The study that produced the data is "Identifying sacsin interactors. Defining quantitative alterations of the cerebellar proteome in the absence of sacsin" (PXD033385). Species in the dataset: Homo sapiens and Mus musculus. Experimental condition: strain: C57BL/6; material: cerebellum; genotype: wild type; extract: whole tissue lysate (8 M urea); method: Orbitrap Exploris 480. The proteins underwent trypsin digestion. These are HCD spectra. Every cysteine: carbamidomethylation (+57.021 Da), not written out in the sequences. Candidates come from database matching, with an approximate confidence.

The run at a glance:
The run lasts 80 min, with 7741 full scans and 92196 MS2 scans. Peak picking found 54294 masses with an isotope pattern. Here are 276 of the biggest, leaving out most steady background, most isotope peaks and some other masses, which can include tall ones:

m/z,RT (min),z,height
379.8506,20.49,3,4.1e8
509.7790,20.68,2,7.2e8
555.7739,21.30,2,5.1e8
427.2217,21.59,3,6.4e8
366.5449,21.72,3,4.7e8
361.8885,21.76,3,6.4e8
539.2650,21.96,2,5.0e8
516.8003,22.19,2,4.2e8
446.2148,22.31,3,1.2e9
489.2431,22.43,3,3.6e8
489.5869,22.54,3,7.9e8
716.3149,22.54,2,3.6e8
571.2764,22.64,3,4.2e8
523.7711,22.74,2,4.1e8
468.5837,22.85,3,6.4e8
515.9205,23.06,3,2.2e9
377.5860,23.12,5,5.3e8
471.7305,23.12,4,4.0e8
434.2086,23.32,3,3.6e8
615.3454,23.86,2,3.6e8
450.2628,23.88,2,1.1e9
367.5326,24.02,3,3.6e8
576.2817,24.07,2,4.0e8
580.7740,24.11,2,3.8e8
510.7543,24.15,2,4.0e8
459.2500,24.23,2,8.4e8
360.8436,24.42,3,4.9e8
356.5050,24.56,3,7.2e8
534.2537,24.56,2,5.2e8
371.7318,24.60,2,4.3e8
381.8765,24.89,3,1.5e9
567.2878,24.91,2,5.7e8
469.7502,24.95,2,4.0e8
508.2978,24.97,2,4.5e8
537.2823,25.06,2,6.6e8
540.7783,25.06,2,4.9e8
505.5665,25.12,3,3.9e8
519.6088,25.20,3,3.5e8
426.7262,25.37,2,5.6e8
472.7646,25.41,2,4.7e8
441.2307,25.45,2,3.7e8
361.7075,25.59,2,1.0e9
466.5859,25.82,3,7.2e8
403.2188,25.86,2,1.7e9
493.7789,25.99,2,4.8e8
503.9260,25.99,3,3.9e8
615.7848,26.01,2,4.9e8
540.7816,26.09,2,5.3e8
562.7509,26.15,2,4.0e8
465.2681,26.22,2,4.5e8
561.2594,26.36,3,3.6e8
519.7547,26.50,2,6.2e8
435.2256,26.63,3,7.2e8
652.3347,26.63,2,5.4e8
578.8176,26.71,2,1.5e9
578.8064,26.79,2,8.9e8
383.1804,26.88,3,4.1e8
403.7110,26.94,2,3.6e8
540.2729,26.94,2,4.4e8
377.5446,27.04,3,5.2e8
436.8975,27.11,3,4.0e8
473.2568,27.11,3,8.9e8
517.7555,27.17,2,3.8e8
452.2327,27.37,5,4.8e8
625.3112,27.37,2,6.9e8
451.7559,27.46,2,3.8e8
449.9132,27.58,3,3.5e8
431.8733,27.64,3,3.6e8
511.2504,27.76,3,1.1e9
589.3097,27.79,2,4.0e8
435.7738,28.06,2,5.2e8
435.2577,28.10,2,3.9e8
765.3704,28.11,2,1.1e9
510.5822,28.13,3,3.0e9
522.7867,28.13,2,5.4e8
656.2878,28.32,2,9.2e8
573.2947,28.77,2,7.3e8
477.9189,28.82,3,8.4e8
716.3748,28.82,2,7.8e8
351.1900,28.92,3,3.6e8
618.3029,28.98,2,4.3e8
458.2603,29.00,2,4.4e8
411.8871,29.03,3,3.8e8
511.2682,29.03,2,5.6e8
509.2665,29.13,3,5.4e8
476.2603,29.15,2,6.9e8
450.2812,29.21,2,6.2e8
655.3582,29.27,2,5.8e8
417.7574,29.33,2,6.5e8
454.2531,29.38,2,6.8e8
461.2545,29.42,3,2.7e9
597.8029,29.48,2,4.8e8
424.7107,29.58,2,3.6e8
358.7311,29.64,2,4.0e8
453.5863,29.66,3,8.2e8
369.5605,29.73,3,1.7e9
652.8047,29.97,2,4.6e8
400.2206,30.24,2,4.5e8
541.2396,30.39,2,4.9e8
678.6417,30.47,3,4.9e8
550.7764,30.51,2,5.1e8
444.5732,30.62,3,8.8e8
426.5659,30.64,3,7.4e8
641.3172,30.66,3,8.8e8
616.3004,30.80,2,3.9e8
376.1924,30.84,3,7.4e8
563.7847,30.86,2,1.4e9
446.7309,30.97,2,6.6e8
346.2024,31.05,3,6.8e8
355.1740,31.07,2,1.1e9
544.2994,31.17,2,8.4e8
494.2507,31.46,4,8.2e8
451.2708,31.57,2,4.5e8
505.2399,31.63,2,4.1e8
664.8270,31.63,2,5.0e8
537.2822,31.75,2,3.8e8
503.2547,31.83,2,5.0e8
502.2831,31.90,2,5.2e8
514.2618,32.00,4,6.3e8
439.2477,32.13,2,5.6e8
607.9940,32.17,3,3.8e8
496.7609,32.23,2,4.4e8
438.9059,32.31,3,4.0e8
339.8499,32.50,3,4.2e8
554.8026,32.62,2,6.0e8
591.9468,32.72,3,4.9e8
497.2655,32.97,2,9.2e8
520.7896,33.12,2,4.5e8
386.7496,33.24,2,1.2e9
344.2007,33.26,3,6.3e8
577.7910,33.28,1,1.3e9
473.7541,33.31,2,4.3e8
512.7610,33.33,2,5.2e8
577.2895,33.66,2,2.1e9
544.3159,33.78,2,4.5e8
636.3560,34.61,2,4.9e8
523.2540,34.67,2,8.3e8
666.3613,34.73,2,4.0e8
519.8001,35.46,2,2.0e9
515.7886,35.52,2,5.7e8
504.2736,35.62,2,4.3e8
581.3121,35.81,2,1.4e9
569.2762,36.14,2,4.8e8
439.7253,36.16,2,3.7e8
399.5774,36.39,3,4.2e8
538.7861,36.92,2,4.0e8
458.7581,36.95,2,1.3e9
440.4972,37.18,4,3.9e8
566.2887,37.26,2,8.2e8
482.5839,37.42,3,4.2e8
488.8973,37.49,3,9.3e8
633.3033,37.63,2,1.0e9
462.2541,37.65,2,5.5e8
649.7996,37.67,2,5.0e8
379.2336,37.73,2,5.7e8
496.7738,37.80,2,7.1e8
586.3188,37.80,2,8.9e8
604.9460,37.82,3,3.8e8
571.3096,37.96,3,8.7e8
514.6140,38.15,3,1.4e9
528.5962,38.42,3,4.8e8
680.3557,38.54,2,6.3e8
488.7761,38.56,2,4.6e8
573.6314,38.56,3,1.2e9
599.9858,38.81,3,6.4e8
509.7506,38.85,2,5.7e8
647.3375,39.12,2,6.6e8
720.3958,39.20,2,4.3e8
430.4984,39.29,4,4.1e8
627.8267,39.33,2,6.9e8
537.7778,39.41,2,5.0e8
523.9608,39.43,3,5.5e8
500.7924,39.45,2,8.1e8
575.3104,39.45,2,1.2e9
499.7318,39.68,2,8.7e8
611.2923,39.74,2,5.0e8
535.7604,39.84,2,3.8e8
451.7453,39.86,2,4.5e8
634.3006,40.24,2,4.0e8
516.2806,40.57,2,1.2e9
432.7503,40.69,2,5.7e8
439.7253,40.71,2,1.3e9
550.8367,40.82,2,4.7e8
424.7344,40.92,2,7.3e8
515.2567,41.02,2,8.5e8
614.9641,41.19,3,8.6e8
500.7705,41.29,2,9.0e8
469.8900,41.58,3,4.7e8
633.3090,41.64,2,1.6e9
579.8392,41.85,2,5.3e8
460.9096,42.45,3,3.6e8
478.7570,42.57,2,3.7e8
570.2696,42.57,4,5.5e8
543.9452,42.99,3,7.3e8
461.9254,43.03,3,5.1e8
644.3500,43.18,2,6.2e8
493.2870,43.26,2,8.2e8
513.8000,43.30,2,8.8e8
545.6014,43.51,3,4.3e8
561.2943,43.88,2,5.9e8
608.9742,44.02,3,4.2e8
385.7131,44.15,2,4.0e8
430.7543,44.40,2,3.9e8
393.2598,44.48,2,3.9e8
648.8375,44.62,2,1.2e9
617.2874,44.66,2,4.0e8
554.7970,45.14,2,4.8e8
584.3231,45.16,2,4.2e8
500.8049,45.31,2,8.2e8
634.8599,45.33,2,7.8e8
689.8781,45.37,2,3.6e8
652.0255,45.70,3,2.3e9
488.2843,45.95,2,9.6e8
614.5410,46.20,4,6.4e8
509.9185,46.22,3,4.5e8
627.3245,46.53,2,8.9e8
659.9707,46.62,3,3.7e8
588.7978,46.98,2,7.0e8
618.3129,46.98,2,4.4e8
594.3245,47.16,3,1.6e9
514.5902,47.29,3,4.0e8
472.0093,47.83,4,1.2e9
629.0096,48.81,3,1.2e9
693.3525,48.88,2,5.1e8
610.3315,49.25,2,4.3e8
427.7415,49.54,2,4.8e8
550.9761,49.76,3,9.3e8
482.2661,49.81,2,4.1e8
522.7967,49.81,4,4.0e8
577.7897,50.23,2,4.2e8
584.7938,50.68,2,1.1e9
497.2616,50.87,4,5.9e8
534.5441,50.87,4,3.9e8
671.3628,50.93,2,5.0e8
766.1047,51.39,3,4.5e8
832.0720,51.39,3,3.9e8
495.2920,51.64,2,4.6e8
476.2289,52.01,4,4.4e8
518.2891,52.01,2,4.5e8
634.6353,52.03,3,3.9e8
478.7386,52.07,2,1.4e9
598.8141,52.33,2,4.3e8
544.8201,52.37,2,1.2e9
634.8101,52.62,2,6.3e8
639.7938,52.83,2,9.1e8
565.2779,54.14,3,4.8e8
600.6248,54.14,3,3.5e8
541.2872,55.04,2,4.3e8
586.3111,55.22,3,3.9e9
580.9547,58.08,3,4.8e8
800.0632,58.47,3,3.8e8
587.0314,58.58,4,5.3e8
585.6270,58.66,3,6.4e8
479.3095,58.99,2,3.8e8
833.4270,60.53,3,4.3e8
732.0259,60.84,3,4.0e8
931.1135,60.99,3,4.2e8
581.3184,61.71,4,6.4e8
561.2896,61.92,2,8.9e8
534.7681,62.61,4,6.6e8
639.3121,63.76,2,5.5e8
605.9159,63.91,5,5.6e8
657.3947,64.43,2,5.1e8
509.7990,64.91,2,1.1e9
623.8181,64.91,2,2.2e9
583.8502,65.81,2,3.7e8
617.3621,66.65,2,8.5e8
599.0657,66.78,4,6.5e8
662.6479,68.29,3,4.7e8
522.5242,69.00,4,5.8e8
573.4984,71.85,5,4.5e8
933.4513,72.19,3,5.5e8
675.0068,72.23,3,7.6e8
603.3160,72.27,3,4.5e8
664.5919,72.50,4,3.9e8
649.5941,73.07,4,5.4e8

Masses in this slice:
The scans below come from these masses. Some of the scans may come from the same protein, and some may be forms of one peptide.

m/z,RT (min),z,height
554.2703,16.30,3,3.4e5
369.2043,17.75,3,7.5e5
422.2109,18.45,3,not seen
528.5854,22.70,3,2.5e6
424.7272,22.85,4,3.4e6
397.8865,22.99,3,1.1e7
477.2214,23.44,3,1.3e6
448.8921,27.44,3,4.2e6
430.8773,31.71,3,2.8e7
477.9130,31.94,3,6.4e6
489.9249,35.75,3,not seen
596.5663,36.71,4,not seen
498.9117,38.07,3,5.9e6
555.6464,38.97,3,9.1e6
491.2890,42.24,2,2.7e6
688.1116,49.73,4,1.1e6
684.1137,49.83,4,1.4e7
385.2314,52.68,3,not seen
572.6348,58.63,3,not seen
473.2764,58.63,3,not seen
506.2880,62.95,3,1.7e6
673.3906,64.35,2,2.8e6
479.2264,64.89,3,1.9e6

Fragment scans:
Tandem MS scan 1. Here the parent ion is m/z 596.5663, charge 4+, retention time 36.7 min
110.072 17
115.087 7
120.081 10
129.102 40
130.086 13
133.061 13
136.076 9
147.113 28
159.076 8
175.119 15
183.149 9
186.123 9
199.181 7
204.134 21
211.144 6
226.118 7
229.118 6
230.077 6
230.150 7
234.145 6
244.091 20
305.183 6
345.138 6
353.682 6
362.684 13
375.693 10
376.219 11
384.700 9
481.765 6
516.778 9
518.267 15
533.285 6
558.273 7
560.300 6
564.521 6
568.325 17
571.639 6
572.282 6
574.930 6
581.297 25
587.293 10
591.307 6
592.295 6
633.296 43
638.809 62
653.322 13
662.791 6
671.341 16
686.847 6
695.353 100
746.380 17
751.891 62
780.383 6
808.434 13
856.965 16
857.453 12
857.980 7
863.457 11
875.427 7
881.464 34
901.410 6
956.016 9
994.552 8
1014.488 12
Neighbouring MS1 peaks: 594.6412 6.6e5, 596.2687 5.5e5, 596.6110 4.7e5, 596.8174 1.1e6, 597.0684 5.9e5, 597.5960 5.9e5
Sequence: DQTKPTPLILDEQGRTVDATGK
Est. probability: 99%
From: U4/U6 small nuclear ribonucleoprotein Prp3 (Prpf3, Q922U1)
Assignments: y1-H2O (129.10); y1-NH3 (130.09); y1 (147.11); internal TG (159.08); internal PL-CO (183.15); y2-H2O (186.12); y2 (204.13); internal PL (211.14); internal LD (229.12); internal TK (230.15); b2 (244.09); y3 (305.18); b3 (345.14); b7-H2O²⁺ (375.69); y4 (376.22); b7²⁺ (384.70); y10²⁺ (516.78); y16³⁺ (571.64); y11-H2O²⁺ (572.28); y11²⁺ (581.30); y12²⁺ (638.81); b6-H2O (653.32); b6 (671.34); y13-NH3²⁺ (686.85); y13²⁺ (695.35); b21³⁺ (746.38); y14²⁺ (751.89); y15²⁺ (808.43); y16²⁺ (856.97); b8-H2O (863.46); b8 (881.46); y18²⁺ (956.02); b9 (994.55)

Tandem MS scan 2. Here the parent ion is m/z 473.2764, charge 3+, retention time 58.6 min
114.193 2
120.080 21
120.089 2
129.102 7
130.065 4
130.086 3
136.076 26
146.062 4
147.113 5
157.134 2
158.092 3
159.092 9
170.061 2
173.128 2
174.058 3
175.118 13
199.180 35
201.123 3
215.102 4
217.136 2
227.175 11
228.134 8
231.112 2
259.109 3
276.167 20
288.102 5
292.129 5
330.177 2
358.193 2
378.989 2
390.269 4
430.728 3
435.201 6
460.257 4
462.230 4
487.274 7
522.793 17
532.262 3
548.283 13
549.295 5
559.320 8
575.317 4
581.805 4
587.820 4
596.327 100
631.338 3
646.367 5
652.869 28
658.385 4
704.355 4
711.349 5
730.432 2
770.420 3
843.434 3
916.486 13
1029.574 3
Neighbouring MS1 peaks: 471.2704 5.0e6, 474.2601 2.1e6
Sequence: LLFALRELGETR
Est. probability: 99%
From: Nucleoprotein TPR (Tpr, F6ZDS4)
Assignments: F immonium (120.08); y1-NH3 (158.09); y1 (175.12); a2 (199.18); b2 (227.18); y2 (276.17); y7²⁺ (430.73); y4 (462.23); y8²⁺ (487.27); y9²⁺ (522.79); y5 (575.32); y10²⁺ (596.33); y11²⁺ (652.87); y6 (704.36); y7-NH3 (843.43)

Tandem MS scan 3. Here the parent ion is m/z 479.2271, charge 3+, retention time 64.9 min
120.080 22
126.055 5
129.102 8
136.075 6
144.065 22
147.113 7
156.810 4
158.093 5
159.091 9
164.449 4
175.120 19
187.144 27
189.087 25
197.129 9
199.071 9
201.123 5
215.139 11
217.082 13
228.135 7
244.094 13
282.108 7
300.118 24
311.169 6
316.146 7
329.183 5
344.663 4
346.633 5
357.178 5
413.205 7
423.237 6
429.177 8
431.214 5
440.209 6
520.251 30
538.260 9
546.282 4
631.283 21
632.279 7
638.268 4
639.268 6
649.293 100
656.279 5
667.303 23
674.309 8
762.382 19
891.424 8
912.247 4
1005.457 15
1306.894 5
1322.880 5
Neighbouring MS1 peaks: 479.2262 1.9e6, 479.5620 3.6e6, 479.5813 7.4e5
Sequence: no reliable match

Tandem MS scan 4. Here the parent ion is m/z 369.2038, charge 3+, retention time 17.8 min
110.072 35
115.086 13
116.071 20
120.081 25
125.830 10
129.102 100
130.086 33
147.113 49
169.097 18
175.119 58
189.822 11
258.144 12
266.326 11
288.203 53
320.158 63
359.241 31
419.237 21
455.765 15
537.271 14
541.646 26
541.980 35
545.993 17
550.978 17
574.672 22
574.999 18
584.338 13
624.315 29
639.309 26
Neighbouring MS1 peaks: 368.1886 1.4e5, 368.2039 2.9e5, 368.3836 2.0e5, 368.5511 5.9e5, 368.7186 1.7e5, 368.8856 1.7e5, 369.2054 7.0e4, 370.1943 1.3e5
Sequence: unassigned

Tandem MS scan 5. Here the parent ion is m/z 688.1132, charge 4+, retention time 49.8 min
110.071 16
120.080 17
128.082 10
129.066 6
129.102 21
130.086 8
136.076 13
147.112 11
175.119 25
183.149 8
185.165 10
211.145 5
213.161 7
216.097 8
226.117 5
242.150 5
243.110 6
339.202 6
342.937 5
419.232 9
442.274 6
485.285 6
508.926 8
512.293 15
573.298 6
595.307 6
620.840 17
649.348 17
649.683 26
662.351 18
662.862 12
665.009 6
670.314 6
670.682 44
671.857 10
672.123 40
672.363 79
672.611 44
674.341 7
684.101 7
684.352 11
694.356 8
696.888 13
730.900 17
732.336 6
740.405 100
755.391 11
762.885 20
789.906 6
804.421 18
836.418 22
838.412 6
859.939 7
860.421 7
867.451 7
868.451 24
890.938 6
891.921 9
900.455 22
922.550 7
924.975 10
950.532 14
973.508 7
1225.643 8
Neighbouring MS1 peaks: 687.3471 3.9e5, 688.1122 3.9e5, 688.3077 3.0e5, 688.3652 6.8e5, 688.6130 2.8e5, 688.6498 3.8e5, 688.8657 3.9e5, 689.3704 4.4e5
Sequence: RNAAVIDPLQFHM(ox)GVDRPGVTNVAR
Est. probability: 90%
From: Ribosomal protein S6 kinase alpha-5 (Rps6ka5, Q8C050)
Assignments: H immonium (110.07); F immonium (120.08); y1 (175.12); internal AAV (242.15); internal PLQ (339.20); b8²⁺ (419.23); y9²⁺ (485.29); y14³⁺ (508.93); b5 (512.29); y12²⁺ (620.84); y18³⁺ (670.68); y13²⁺ (694.36); b7 (740.41); b13²⁺ (755.39); y14²⁺ (762.89); y15-CH4SO²⁺ (804.42); y15²⁺ (836.42); y16-CH4SO²⁺ (868.45); b16²⁺ (890.94); y16²⁺ (900.46); a9 (922.55); b9 (950.53)

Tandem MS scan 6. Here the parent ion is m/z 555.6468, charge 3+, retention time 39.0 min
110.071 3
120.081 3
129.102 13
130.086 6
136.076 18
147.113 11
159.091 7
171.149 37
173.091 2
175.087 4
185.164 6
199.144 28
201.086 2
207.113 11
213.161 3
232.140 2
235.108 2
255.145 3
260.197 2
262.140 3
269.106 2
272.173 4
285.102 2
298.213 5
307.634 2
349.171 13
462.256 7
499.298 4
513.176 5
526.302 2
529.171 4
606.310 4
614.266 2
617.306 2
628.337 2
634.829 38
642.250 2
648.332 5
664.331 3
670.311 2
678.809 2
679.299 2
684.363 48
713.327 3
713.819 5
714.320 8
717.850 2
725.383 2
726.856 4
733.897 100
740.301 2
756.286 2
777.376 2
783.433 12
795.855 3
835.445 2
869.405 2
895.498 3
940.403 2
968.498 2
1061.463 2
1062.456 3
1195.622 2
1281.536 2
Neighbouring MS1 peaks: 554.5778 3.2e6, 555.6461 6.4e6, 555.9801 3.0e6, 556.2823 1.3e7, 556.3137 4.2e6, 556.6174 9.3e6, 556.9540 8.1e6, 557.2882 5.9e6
Sequence: VVVVGCRGPIEINPR
Est. probability: 99%
From: Quinone oxidoreductase (Cryz, P47199)
Assignments: a2 (171.15); b2 (199.14); y2-NH3 (255.15); y2 (272.17); b3 (298.21); y4 (499.30); y9²⁺ (526.30); y5 (628.34); y11²⁺ (634.83); y12²⁺ (684.36); y13-NH3²⁺ (725.38); y13²⁺ (733.90); y14²⁺ (783.43); y8 (895.50)

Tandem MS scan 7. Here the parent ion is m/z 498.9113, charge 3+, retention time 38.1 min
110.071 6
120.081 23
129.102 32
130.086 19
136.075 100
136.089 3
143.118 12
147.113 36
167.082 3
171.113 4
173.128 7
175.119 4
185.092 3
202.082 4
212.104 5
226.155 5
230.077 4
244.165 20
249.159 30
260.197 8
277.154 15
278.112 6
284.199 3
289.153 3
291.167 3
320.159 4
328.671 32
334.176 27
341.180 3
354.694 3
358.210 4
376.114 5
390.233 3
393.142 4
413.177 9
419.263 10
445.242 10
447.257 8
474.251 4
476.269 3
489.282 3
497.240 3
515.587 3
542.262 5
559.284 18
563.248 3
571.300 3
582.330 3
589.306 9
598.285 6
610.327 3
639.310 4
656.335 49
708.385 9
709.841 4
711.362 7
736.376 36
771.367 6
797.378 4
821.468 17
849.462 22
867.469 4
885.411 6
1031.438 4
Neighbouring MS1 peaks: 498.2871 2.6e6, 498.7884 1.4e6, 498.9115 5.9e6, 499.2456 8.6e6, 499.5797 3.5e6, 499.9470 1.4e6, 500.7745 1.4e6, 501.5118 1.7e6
Sequence: YLGLYNDPNSNPK
Est. probability: 99%
From: Electrogenic aspartate/glutamate antiporter SLC25A12, mitochondrial (Slc25a12, Q8BH59)
Assignments: y1-H2O (129.10); y1-NH3 (130.09); Y immonium (136.08); internal LG-CO (143.12); y1 (147.11); internal LG (171.11); internal NS (202.08); internal PN (212.10); y2-H2O (226.16); internal ND (230.08); y2 (244.17); a2 (249.16); b2 (277.15); internal YN (278.11); internal LGL (284.20); y6-NH3²⁺ (320.16); y6²⁺ (328.67); b3 (334.18); y3-NH3 (341.18); y3 (358.21); internal YND (393.14); internal PNSN (413.18); a4 (419.26); y4 (445.24); b4 (447.26); y5-NH3 (542.26); y5 (559.28); a5 (582.33); b5 (610.33); y6-NH3 (639.31); y6 (656.34); y7 (771.37); y8 (885.41); y9-NH3 (1031.44)

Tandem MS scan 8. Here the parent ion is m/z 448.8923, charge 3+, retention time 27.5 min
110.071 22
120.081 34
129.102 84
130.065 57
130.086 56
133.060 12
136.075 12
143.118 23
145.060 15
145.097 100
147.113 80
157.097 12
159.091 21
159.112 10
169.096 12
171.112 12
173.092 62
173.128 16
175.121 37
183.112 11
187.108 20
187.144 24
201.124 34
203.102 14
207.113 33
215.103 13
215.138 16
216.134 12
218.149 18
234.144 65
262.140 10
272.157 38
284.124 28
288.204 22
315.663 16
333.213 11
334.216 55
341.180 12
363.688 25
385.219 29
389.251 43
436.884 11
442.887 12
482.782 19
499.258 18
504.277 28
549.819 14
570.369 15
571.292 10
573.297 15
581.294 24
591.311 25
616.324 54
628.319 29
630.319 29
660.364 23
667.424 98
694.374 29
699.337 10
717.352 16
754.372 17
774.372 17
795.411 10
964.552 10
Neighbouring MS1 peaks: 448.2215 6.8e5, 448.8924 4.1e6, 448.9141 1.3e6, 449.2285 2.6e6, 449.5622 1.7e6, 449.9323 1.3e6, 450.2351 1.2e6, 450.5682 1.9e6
Sequence: no confident match

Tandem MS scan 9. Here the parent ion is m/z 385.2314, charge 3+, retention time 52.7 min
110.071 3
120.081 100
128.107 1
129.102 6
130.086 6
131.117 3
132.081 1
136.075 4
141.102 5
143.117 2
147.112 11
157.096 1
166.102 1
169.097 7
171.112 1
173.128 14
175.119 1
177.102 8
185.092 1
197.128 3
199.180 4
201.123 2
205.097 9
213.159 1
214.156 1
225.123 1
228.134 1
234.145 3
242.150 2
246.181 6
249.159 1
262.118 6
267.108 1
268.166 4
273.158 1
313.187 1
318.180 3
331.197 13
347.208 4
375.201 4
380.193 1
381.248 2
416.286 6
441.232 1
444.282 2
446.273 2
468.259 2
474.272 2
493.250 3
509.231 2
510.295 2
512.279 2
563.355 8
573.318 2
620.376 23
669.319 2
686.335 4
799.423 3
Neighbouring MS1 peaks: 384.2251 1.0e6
Sequence: SIPAVLEIPSK
Est. probability: 99%
From: V-type proton ATPase subunit F (Atp6v1f, Q9D1K2)
Assignments: y1-H2O (129.10); y1-NH3 (130.09); y1 (147.11); y3-H2O²⁺ (157.10); y3²⁺ (166.10); a2 (173.13); b2 (201.12); y2 (234.15); internal PAV (268.17); y3-H2O (313.19); y3 (331.20); internal IPAV (381.25); y4 (444.28); internal PAVLE (510.30); b6-H2O (563.36); y5 (573.32)

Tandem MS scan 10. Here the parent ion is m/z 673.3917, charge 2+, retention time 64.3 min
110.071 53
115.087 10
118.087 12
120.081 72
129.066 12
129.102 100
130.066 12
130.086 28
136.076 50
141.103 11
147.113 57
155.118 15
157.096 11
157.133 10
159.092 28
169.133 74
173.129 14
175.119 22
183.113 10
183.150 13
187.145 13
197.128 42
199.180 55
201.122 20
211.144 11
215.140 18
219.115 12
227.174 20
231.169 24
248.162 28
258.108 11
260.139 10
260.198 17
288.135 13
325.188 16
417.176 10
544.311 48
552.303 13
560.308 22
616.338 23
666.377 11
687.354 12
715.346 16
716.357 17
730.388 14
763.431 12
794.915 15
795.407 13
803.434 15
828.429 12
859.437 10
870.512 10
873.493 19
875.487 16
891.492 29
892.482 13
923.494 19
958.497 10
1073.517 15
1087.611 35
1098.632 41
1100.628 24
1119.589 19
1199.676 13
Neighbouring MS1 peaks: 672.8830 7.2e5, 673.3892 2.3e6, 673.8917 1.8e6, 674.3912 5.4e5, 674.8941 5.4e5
Sequence: no reliable match

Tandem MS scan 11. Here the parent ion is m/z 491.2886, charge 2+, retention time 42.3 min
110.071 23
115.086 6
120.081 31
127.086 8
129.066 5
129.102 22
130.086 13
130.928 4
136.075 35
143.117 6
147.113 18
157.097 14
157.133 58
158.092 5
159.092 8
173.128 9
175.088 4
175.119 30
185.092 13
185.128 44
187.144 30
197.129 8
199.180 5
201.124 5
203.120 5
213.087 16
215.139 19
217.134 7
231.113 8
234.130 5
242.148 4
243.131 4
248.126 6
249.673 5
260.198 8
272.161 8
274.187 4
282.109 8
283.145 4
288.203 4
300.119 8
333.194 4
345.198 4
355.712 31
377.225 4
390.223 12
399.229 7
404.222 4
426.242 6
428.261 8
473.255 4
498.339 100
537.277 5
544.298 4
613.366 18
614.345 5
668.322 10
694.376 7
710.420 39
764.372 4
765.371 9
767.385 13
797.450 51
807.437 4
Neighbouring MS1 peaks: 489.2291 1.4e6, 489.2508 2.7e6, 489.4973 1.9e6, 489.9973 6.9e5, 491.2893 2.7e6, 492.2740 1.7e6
Sequence: ALSPDPLLR
Est. probability: 99%
From: Pro-interleukin-16 (Il16, O54824)
Assignments: internal SP-CO (157.10); a2 (157.13); y1-NH3 (158.09); internal LS-CO (173.13); y1 (175.12); internal SP (185.09); b2 (185.13); internal LS (201.12); internal PD (213.09); y4²⁺ (249.67); b3 (272.16); internal SPD-H2O (282.11); y2 (288.20); internal SPD (300.12); y6²⁺ (355.71); y7-H2O²⁺ (390.22); y7²⁺ (399.23); y4 (498.34); y5 (613.37); b7 (694.38); y6 (710.42); y7 (797.45)

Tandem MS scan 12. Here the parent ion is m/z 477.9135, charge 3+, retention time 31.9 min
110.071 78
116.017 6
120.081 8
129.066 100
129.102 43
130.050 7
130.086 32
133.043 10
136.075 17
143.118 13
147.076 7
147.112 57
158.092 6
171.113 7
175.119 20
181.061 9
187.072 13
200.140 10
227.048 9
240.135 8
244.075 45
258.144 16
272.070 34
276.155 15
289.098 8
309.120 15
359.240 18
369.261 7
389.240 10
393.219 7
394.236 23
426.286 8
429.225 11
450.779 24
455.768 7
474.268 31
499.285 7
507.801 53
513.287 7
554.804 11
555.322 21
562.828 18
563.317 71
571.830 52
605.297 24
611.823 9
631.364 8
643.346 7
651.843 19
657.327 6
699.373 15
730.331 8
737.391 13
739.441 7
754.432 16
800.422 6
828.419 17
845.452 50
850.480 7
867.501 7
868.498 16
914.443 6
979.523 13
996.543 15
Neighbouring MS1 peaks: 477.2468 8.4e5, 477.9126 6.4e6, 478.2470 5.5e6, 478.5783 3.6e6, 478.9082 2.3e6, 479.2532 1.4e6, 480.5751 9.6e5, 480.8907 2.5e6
Sequence: ECQNLRLELEK
Est. probability: 99%
From: Nucleoprotein TPR (Tpr, F6ZDS4)
Assignments: y1-H2O (129.10); y1-NH3 (130.09); C(cam) immonium (133.04); y1 (147.11); y2-H2O (258.14); b2-H2O (272.07); y2 (276.16); y3 (389.24); y6²⁺ (394.24); y7²⁺ (450.78); y8-NH3²⁺ (499.29); y8²⁺ (507.80); y9-H2O²⁺ (562.83); y9-NH3²⁺ (563.32); y9²⁺ (571.83); y5 (631.36); y10²⁺ (651.84); b7 (914.44)

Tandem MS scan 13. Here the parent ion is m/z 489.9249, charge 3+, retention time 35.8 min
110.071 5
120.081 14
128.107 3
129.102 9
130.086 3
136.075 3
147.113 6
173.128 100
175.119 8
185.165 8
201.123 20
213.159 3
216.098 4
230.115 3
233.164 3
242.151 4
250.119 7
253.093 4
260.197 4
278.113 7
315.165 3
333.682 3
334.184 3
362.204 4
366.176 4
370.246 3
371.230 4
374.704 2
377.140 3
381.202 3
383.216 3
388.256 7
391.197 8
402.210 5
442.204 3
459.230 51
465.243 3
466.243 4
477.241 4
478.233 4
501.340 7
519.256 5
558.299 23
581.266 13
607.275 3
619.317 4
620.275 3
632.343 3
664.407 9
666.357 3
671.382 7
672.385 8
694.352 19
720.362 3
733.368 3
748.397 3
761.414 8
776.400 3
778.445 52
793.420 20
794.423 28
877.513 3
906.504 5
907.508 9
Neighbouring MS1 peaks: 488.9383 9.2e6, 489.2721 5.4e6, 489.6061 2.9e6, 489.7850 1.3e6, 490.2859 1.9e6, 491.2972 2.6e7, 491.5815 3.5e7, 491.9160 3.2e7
Sequence: KNMLFSGTNIASGK
Est. probability: 40%
From: Sarcoplasmic/endoplasmic reticulum calcium ATPase 3 (Atp2a3, Q64518), if the peptide is right
Assignments: F immonium (120.08); y1-H2O (129.10); y1-NH3 (130.09); y1 (147.11); y4 (362.20)
Probably co-isolated: TVNYIQLK (2+), giving b2 (201.12); y2 (260.20); b3 (315.17); y3 (388.26); b4 (478.23); y4 (501.34); y5 (664.41); y6 (778.45); y7 (877.51)

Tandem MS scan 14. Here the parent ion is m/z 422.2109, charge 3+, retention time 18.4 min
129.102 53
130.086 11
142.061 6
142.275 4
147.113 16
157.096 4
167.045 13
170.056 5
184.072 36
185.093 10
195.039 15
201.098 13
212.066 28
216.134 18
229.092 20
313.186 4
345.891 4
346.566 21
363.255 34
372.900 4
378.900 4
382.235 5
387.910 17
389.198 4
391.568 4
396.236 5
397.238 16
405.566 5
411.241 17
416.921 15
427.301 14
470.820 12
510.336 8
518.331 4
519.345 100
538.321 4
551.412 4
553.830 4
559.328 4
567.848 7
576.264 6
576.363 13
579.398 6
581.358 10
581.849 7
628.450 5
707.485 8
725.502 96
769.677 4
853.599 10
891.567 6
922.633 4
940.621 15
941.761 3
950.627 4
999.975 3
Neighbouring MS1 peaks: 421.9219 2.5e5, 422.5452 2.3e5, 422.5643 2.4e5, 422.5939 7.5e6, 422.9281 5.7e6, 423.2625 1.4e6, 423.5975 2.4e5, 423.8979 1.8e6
Sequence: no peptide assigned

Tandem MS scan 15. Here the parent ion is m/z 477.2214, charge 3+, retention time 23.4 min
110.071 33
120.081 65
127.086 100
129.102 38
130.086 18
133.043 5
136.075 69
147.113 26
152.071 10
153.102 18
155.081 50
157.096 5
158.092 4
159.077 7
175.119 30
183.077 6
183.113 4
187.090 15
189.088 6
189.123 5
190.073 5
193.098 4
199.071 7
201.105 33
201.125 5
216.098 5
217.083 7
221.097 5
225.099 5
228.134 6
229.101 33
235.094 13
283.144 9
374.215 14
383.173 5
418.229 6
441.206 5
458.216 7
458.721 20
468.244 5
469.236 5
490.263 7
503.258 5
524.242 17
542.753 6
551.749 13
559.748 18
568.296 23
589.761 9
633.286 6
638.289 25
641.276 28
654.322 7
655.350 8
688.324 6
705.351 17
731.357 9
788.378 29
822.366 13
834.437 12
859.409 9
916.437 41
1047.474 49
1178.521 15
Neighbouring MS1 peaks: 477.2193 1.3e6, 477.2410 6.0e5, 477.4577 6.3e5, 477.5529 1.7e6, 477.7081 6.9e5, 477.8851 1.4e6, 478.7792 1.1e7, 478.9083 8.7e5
Sequence: GPPMMGAGYGHGAAR
Est. probability: 99%
From: XK-related protein 6 (Xkr6, E9Q6C8)
Assignments: H immonium (110.07); a2 (127.09); Y immonium (136.08); b2 (155.08); y1-NH3 (158.09); y1 (175.12); internal PM-CO (201.11); internal PM (229.10); y4 (374.22); b4 (383.17); y14³⁺ (458.22); y10²⁺ (458.72); y11²⁺ (524.24); y6 (568.30); y12²⁺ (589.76); y13²⁺ (638.29); y7 (731.36); y8 (788.38); y9 (859.41); y10 (916.44); y11 (1047.47); y12 (1178.52)

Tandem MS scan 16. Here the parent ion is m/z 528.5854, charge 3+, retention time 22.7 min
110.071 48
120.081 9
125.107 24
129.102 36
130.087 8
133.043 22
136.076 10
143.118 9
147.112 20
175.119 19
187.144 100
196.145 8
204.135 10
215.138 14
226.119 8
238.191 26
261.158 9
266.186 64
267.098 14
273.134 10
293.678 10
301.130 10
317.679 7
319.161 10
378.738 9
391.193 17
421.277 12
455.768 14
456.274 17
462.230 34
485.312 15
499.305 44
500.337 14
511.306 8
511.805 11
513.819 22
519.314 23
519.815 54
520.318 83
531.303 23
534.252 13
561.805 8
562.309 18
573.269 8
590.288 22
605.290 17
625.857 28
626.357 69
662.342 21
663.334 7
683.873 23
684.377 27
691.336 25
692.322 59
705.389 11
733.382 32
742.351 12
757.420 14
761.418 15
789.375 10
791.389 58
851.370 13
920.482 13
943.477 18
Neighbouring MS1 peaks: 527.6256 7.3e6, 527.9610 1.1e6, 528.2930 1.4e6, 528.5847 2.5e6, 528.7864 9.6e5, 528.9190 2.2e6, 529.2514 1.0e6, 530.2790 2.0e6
Sequence: VRQFMACTQASER
Est. probability: 99%
From: DCN1-like protein 2 (Dcun1d2, Q8BZJ7)
Assignments: b2-NH3²⁺ (120.08); C(cam) immonium (133.04); y1 (175.12); y3 (391.19); y4 (462.23); b4 (531.30); y5 (590.29); b5 (662.34); y6 (691.34); a6 (705.39); b6 (733.38); y7 (851.37)

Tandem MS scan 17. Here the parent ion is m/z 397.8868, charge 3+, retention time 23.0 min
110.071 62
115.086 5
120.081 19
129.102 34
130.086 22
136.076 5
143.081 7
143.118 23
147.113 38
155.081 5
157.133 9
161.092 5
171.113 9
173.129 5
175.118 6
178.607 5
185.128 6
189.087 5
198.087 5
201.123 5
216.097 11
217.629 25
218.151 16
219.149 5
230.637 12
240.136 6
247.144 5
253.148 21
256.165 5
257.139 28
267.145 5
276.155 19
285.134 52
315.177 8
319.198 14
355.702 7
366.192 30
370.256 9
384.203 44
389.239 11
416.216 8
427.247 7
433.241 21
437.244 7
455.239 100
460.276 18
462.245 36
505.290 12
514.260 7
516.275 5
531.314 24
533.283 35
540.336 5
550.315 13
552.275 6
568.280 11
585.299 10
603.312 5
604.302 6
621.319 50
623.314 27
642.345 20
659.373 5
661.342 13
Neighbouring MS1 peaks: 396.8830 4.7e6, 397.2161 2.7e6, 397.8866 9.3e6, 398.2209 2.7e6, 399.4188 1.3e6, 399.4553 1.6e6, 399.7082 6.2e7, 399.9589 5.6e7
Sequence: ARSFAQAAIEK
Est. probability: 99%
From: Isoleucine--tRNA ligase, mitochondrial (Iars2, Q8BIJ6)
Assignments: F immonium (120.08); y1-H2O (129.10); y1-NH3 (130.09); y1 (147.11); internal AAI (256.17); b5²⁺ (267.15); y2 (276.16); b3 (315.18); y3 (389.24); y4 (460.28); b4 (462.25); a5 (505.29); y5 (531.31); b5 (533.28); y6-NH3 (642.35); y6 (659.37); b6 (661.34)
Probably co-isolated: HFVALSTNTAK (3+), giving y2 (218.15); b2 (285.13); y3 (319.20); b3 (384.20); y4 (433.24); b4 (455.24); y6 (621.32)

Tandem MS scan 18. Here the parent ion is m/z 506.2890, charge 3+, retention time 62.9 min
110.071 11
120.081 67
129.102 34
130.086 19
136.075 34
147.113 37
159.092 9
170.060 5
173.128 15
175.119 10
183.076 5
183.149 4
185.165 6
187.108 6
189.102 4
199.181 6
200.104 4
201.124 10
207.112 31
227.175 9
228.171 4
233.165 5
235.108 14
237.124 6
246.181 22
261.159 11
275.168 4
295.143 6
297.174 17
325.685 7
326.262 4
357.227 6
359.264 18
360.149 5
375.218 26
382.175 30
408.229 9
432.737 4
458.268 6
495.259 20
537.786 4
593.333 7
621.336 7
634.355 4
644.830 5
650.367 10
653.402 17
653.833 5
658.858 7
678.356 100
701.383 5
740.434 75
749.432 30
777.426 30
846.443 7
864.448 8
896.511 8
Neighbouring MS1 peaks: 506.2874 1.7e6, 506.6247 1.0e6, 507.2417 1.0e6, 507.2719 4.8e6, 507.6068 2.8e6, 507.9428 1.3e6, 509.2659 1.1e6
Sequence: SLRTYGVSFFLVK
Est. probability: 99%
From: Talin-2 (Tln2, Q71LX4)
Assignments: F immonium (120.08); y1-H2O (129.10); y1-NH3 (130.09); Y immonium (136.08); y1 (147.11); a2 (173.13); internal VS (187.11); b2 (201.12); internal SF-CO (207.11); y2-H2O (228.17); internal FL-CO (233.17); internal SF (235.11); y2 (246.18); internal FL (261.16); internal FF (295.14); b3 (357.23); y3 (359.26); internal SFF (382.18); internal FFL (408.23); b8²⁺ (432.74); b4 (458.27); internal SFFL (495.26); b5 (621.34); y5 (653.40); b6 (678.36); y6 (740.43); a7 (749.43); b7 (777.43); b8-H2O (846.44)

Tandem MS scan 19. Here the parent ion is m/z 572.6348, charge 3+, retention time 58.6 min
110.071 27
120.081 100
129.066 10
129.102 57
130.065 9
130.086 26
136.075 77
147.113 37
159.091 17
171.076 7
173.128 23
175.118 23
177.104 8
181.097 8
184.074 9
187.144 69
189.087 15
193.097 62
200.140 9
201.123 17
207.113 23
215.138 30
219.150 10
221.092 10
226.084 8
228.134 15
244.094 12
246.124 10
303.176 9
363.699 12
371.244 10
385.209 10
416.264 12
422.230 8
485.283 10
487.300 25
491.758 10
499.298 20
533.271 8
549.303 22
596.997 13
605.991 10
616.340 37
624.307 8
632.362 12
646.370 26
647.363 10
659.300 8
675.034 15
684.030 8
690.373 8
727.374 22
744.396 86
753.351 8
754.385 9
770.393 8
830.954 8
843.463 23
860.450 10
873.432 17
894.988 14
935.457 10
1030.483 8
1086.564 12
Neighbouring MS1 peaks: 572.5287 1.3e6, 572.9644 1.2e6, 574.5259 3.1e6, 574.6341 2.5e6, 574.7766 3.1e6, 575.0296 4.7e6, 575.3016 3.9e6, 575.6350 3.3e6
Sequence: TLSTVQNEVQEALQR
Est. probability: 99%
From: Nucleoprotein TPR (Tpr, F6ZDS4)
Assignments: y1 (175.12); a2 (187.14); b2 (215.14); y2 (303.18); y6-H2O²⁺ (363.70); b4-H2O (385.21); y3 (416.26); y7²⁺ (422.23); y4 (487.30); y5 (616.34); b7-NH3 (727.37); b7 (744.40); y7 (843.46); b8 (873.43); y9 (1086.56)

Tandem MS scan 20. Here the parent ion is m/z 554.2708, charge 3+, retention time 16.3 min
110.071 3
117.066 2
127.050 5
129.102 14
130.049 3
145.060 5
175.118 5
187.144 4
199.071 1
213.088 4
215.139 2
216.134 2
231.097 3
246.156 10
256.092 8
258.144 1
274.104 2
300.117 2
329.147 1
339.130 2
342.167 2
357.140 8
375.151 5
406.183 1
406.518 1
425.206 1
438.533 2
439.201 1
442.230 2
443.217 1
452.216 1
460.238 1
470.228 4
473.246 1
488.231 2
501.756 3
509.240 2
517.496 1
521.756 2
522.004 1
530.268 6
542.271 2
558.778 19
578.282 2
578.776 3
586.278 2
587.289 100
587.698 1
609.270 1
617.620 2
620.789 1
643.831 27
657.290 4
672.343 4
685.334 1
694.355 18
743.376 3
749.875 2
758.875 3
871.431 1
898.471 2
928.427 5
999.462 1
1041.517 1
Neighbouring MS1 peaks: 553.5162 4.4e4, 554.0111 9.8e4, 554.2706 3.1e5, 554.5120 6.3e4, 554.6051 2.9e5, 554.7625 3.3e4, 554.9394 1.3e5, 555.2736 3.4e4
Sequence: GSETLGGGGGGAAGTREAR
Est. probability: 99%
From: Sodium- and chloride-dependent GABA transporter 3 (Slc6a11, P31650)
Assignments: a2 (117.07); b2-H2O (127.05); b2 (145.06); y1 (175.12); internal TL-CO (187.14); internal ET-H2O (213.09); internal TL (215.14); internal ET (231.10); y2 (246.16); b3-H2O (256.09); b3 (274.10); b4-H2O (357.14); b4 (375.15); a5 (460.24); b5-H2O (470.23); y10²⁺ (473.25); b5 (488.23); y11²⁺ (501.76); y12-NH3²⁺ (521.76); y12²⁺ (530.27); y13²⁺ (558.78); y14-H2O²⁺ (578.28); y14-NH3²⁺ (578.78); y14²⁺ (587.29); y15²⁺ (643.83); y6-NH3 (672.34); y16²⁺ (694.36); y7-NH3 (743.38); y17-H2O²⁺ (749.88); y17²⁺ (758.88); y9-NH3 (871.43); y12-H2O (1041.52)

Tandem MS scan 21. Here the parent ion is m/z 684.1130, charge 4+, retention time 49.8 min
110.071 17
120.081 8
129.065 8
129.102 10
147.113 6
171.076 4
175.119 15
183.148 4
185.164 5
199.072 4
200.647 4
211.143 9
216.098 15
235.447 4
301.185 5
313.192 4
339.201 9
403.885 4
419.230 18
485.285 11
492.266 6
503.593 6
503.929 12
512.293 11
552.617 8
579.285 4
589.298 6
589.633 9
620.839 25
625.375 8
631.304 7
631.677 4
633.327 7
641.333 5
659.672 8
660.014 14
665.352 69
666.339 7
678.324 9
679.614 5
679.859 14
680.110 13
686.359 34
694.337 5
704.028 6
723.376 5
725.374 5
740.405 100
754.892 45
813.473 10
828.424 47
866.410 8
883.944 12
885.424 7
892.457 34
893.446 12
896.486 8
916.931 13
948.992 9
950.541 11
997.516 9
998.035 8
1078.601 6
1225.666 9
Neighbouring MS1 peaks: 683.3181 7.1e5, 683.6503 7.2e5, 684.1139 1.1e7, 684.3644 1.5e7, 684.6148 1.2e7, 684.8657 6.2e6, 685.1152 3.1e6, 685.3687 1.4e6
Against scan 5, this peptide measures about 16.00 Da lighter. The peaks in common include that scan's b5, b7, b8²⁺, b9, y1, y9²⁺ and y12²⁺. Shifted by that mass, divided by the ion's charge: scan 5's y13²⁺ to 686.36, y14²⁺ to 754.89, y14³⁺ to 503.59, y15²⁺ to 828.42, y16²⁺ to 892.46.
Sequence: RNAAVIDPLQFHMGVDRPGVTNVAR
Est. probability: 99%
From: Ribosomal protein S6 kinase alpha-5 (Rps6ka5, Q8C050)
Assignments: H immonium (110.07); F immonium (120.08); y1 (175.12); internal PL-CO (183.15); internal PL (211.14); internal TN (216.10); b6²⁺ (313.19); internal PLQ (339.20); b8²⁺ (419.23); y9²⁺ (485.29); y14³⁺ (503.59); b5 (512.29); y15³⁺ (552.62); y12²⁺ (620.84); b6 (625.38); y18³⁺ (665.35); precursor-H2O⁴⁺ (679.61); precursor-NH3⁴⁺ (679.86); precursor-NH3⁴⁺ iso1 (680.11); y13²⁺ (686.36); b7-NH3 (723.38); b20³⁺ (725.37); b7 (740.41); y14²⁺ (754.89); y15²⁺ (828.42); y16-NH3²⁺ (883.94); y16²⁺ (892.46); y17²⁺ (948.99); b9 (950.54); y18²⁺ (997.52); b10 (1078.60); b11 (1225.67)

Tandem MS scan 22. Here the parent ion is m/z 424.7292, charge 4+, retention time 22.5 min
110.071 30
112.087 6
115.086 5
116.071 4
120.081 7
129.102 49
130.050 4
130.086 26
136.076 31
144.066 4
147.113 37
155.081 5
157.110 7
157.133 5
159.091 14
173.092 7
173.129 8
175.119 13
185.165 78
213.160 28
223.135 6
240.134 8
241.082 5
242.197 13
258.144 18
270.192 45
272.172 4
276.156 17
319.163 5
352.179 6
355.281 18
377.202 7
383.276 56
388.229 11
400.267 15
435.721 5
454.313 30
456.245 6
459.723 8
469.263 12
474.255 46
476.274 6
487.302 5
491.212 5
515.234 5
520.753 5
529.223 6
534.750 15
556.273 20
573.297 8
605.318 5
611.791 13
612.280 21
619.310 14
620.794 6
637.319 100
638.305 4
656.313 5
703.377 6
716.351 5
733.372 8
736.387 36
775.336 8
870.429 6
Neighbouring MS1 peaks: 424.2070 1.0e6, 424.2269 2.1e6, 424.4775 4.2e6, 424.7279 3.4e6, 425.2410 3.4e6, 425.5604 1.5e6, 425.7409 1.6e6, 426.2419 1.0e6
Sequence: RLESSWHGRPTLEK
Est. probability: 90%
From: Pro-interleukin-16 (Il16, O54824)
Assignments: H immonium (110.07); R-NH3 immonium (112.09); y1-H2O (129.10); y1-NH3 (130.09); y1 (147.11); W immonium (159.09); a2 (242.20); y2-H2O (258.14); b2 (270.19); y2 (276.16); y8²⁺ (469.26); b12³⁺ (474.26); b5-NH3 (556.27); b5 (573.30)

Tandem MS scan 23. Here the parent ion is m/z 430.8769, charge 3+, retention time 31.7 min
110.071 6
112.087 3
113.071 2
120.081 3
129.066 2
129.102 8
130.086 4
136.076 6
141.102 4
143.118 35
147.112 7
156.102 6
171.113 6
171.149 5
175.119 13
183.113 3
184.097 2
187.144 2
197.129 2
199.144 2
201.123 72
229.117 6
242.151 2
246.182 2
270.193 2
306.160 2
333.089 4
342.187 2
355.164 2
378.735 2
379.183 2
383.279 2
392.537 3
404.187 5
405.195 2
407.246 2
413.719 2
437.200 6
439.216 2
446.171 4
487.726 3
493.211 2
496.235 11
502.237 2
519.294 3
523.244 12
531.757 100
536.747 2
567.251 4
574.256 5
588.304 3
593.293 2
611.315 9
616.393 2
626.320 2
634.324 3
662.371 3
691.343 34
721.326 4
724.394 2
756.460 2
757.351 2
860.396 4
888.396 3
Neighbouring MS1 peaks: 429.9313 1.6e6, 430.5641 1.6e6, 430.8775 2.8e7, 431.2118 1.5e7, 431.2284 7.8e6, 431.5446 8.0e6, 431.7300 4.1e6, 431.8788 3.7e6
Sequence: DIANRFHMMR
Est. probability: 99%
From: Isoleucine--tRNA ligase, mitochondrial (Iars2, Q8BIJ6)
Assignments: H immonium (110.07); R-NH3 immonium (112.09); F immonium (120.08); y1 (175.12); a2 (201.12); b2 (229.12); y2 (306.16); internal ANR (342.19); y9³⁺ (392.54); y3 (437.20); y6²⁺ (439.22); y7-NH3²⁺ (487.73); y7²⁺ (496.24); y8-NH3²⁺ (523.24); y8²⁺ (531.76); y4 (574.26); y9²⁺ (588.30); y5 (721.33); y6-NH3 (860.40)

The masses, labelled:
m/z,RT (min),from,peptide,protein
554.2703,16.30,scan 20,GSETLGGGGGGAAGTREAR,Slc6a11
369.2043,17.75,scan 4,unlabelled,-
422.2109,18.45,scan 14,unlabelled,-
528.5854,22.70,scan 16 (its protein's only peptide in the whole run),VRQFMACTQASER,Dcun1d2 (rests on one peptide)
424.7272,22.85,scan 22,RLESSWHGRPTLEK,Il16
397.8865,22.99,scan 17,ARSFAQAAIEK,Iars2
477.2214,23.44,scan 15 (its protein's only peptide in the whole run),GPPMMGAGYGHGAAR,Xkr6 (rests on one peptide)
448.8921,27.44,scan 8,unlabelled,-
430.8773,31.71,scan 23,DIANRFHMMR,Iars2
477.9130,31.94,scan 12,ECQNLRLELEK,Tpr
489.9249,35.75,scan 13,KNMLFSGTNIASGK (only a guess),"Atp2a3, if the peptide is right"
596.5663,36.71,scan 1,DQTKPTPLILDEQGRTVDATGK,Prpf3
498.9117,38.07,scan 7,YLGLYNDPNSNPK,Slc25a12
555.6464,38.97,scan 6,VVVVGCRGPIEINPR,Cryz
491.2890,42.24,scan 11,ALSPDPLLR,Il16
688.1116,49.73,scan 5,RNAAVIDPLQFHM(ox)GVDRPGVTNVAR,Rps6ka5
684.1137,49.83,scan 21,RNAAVIDPLQFHMGVDRPGVTNVAR,Rps6ka5
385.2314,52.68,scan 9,SIPAVLEIPSK,Atp6v1f
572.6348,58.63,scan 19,TLSTVQNEVQEALQR,Tpr
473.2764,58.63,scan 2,LLFALRELGETR,Tpr
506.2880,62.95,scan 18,SLRTYGVSFFLVK,Tln2
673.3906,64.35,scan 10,unlabelled,-
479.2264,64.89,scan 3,unlabelled,-

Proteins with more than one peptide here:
- Scans 2, 12 and 19: 3 peptides of Nucleoprotein TPR (Tpr, F6ZDS4). These scans cover residues 148-158, 627-638 and 1113-1127 of its 2431 residues.
- Scans 11 and 22: 2 peptides of Pro-interleukin-16 (Il16, O54824). These scans cover residues 474-487 and 928-936 of its 1322 residues.
- Scans 17 and 23: 2 peptides of Isoleucine--tRNA ligase, mitochondrial (Iars2, Q8BIJ6). These scans cover residues 134-143 and 184-194 of its 1012 residues.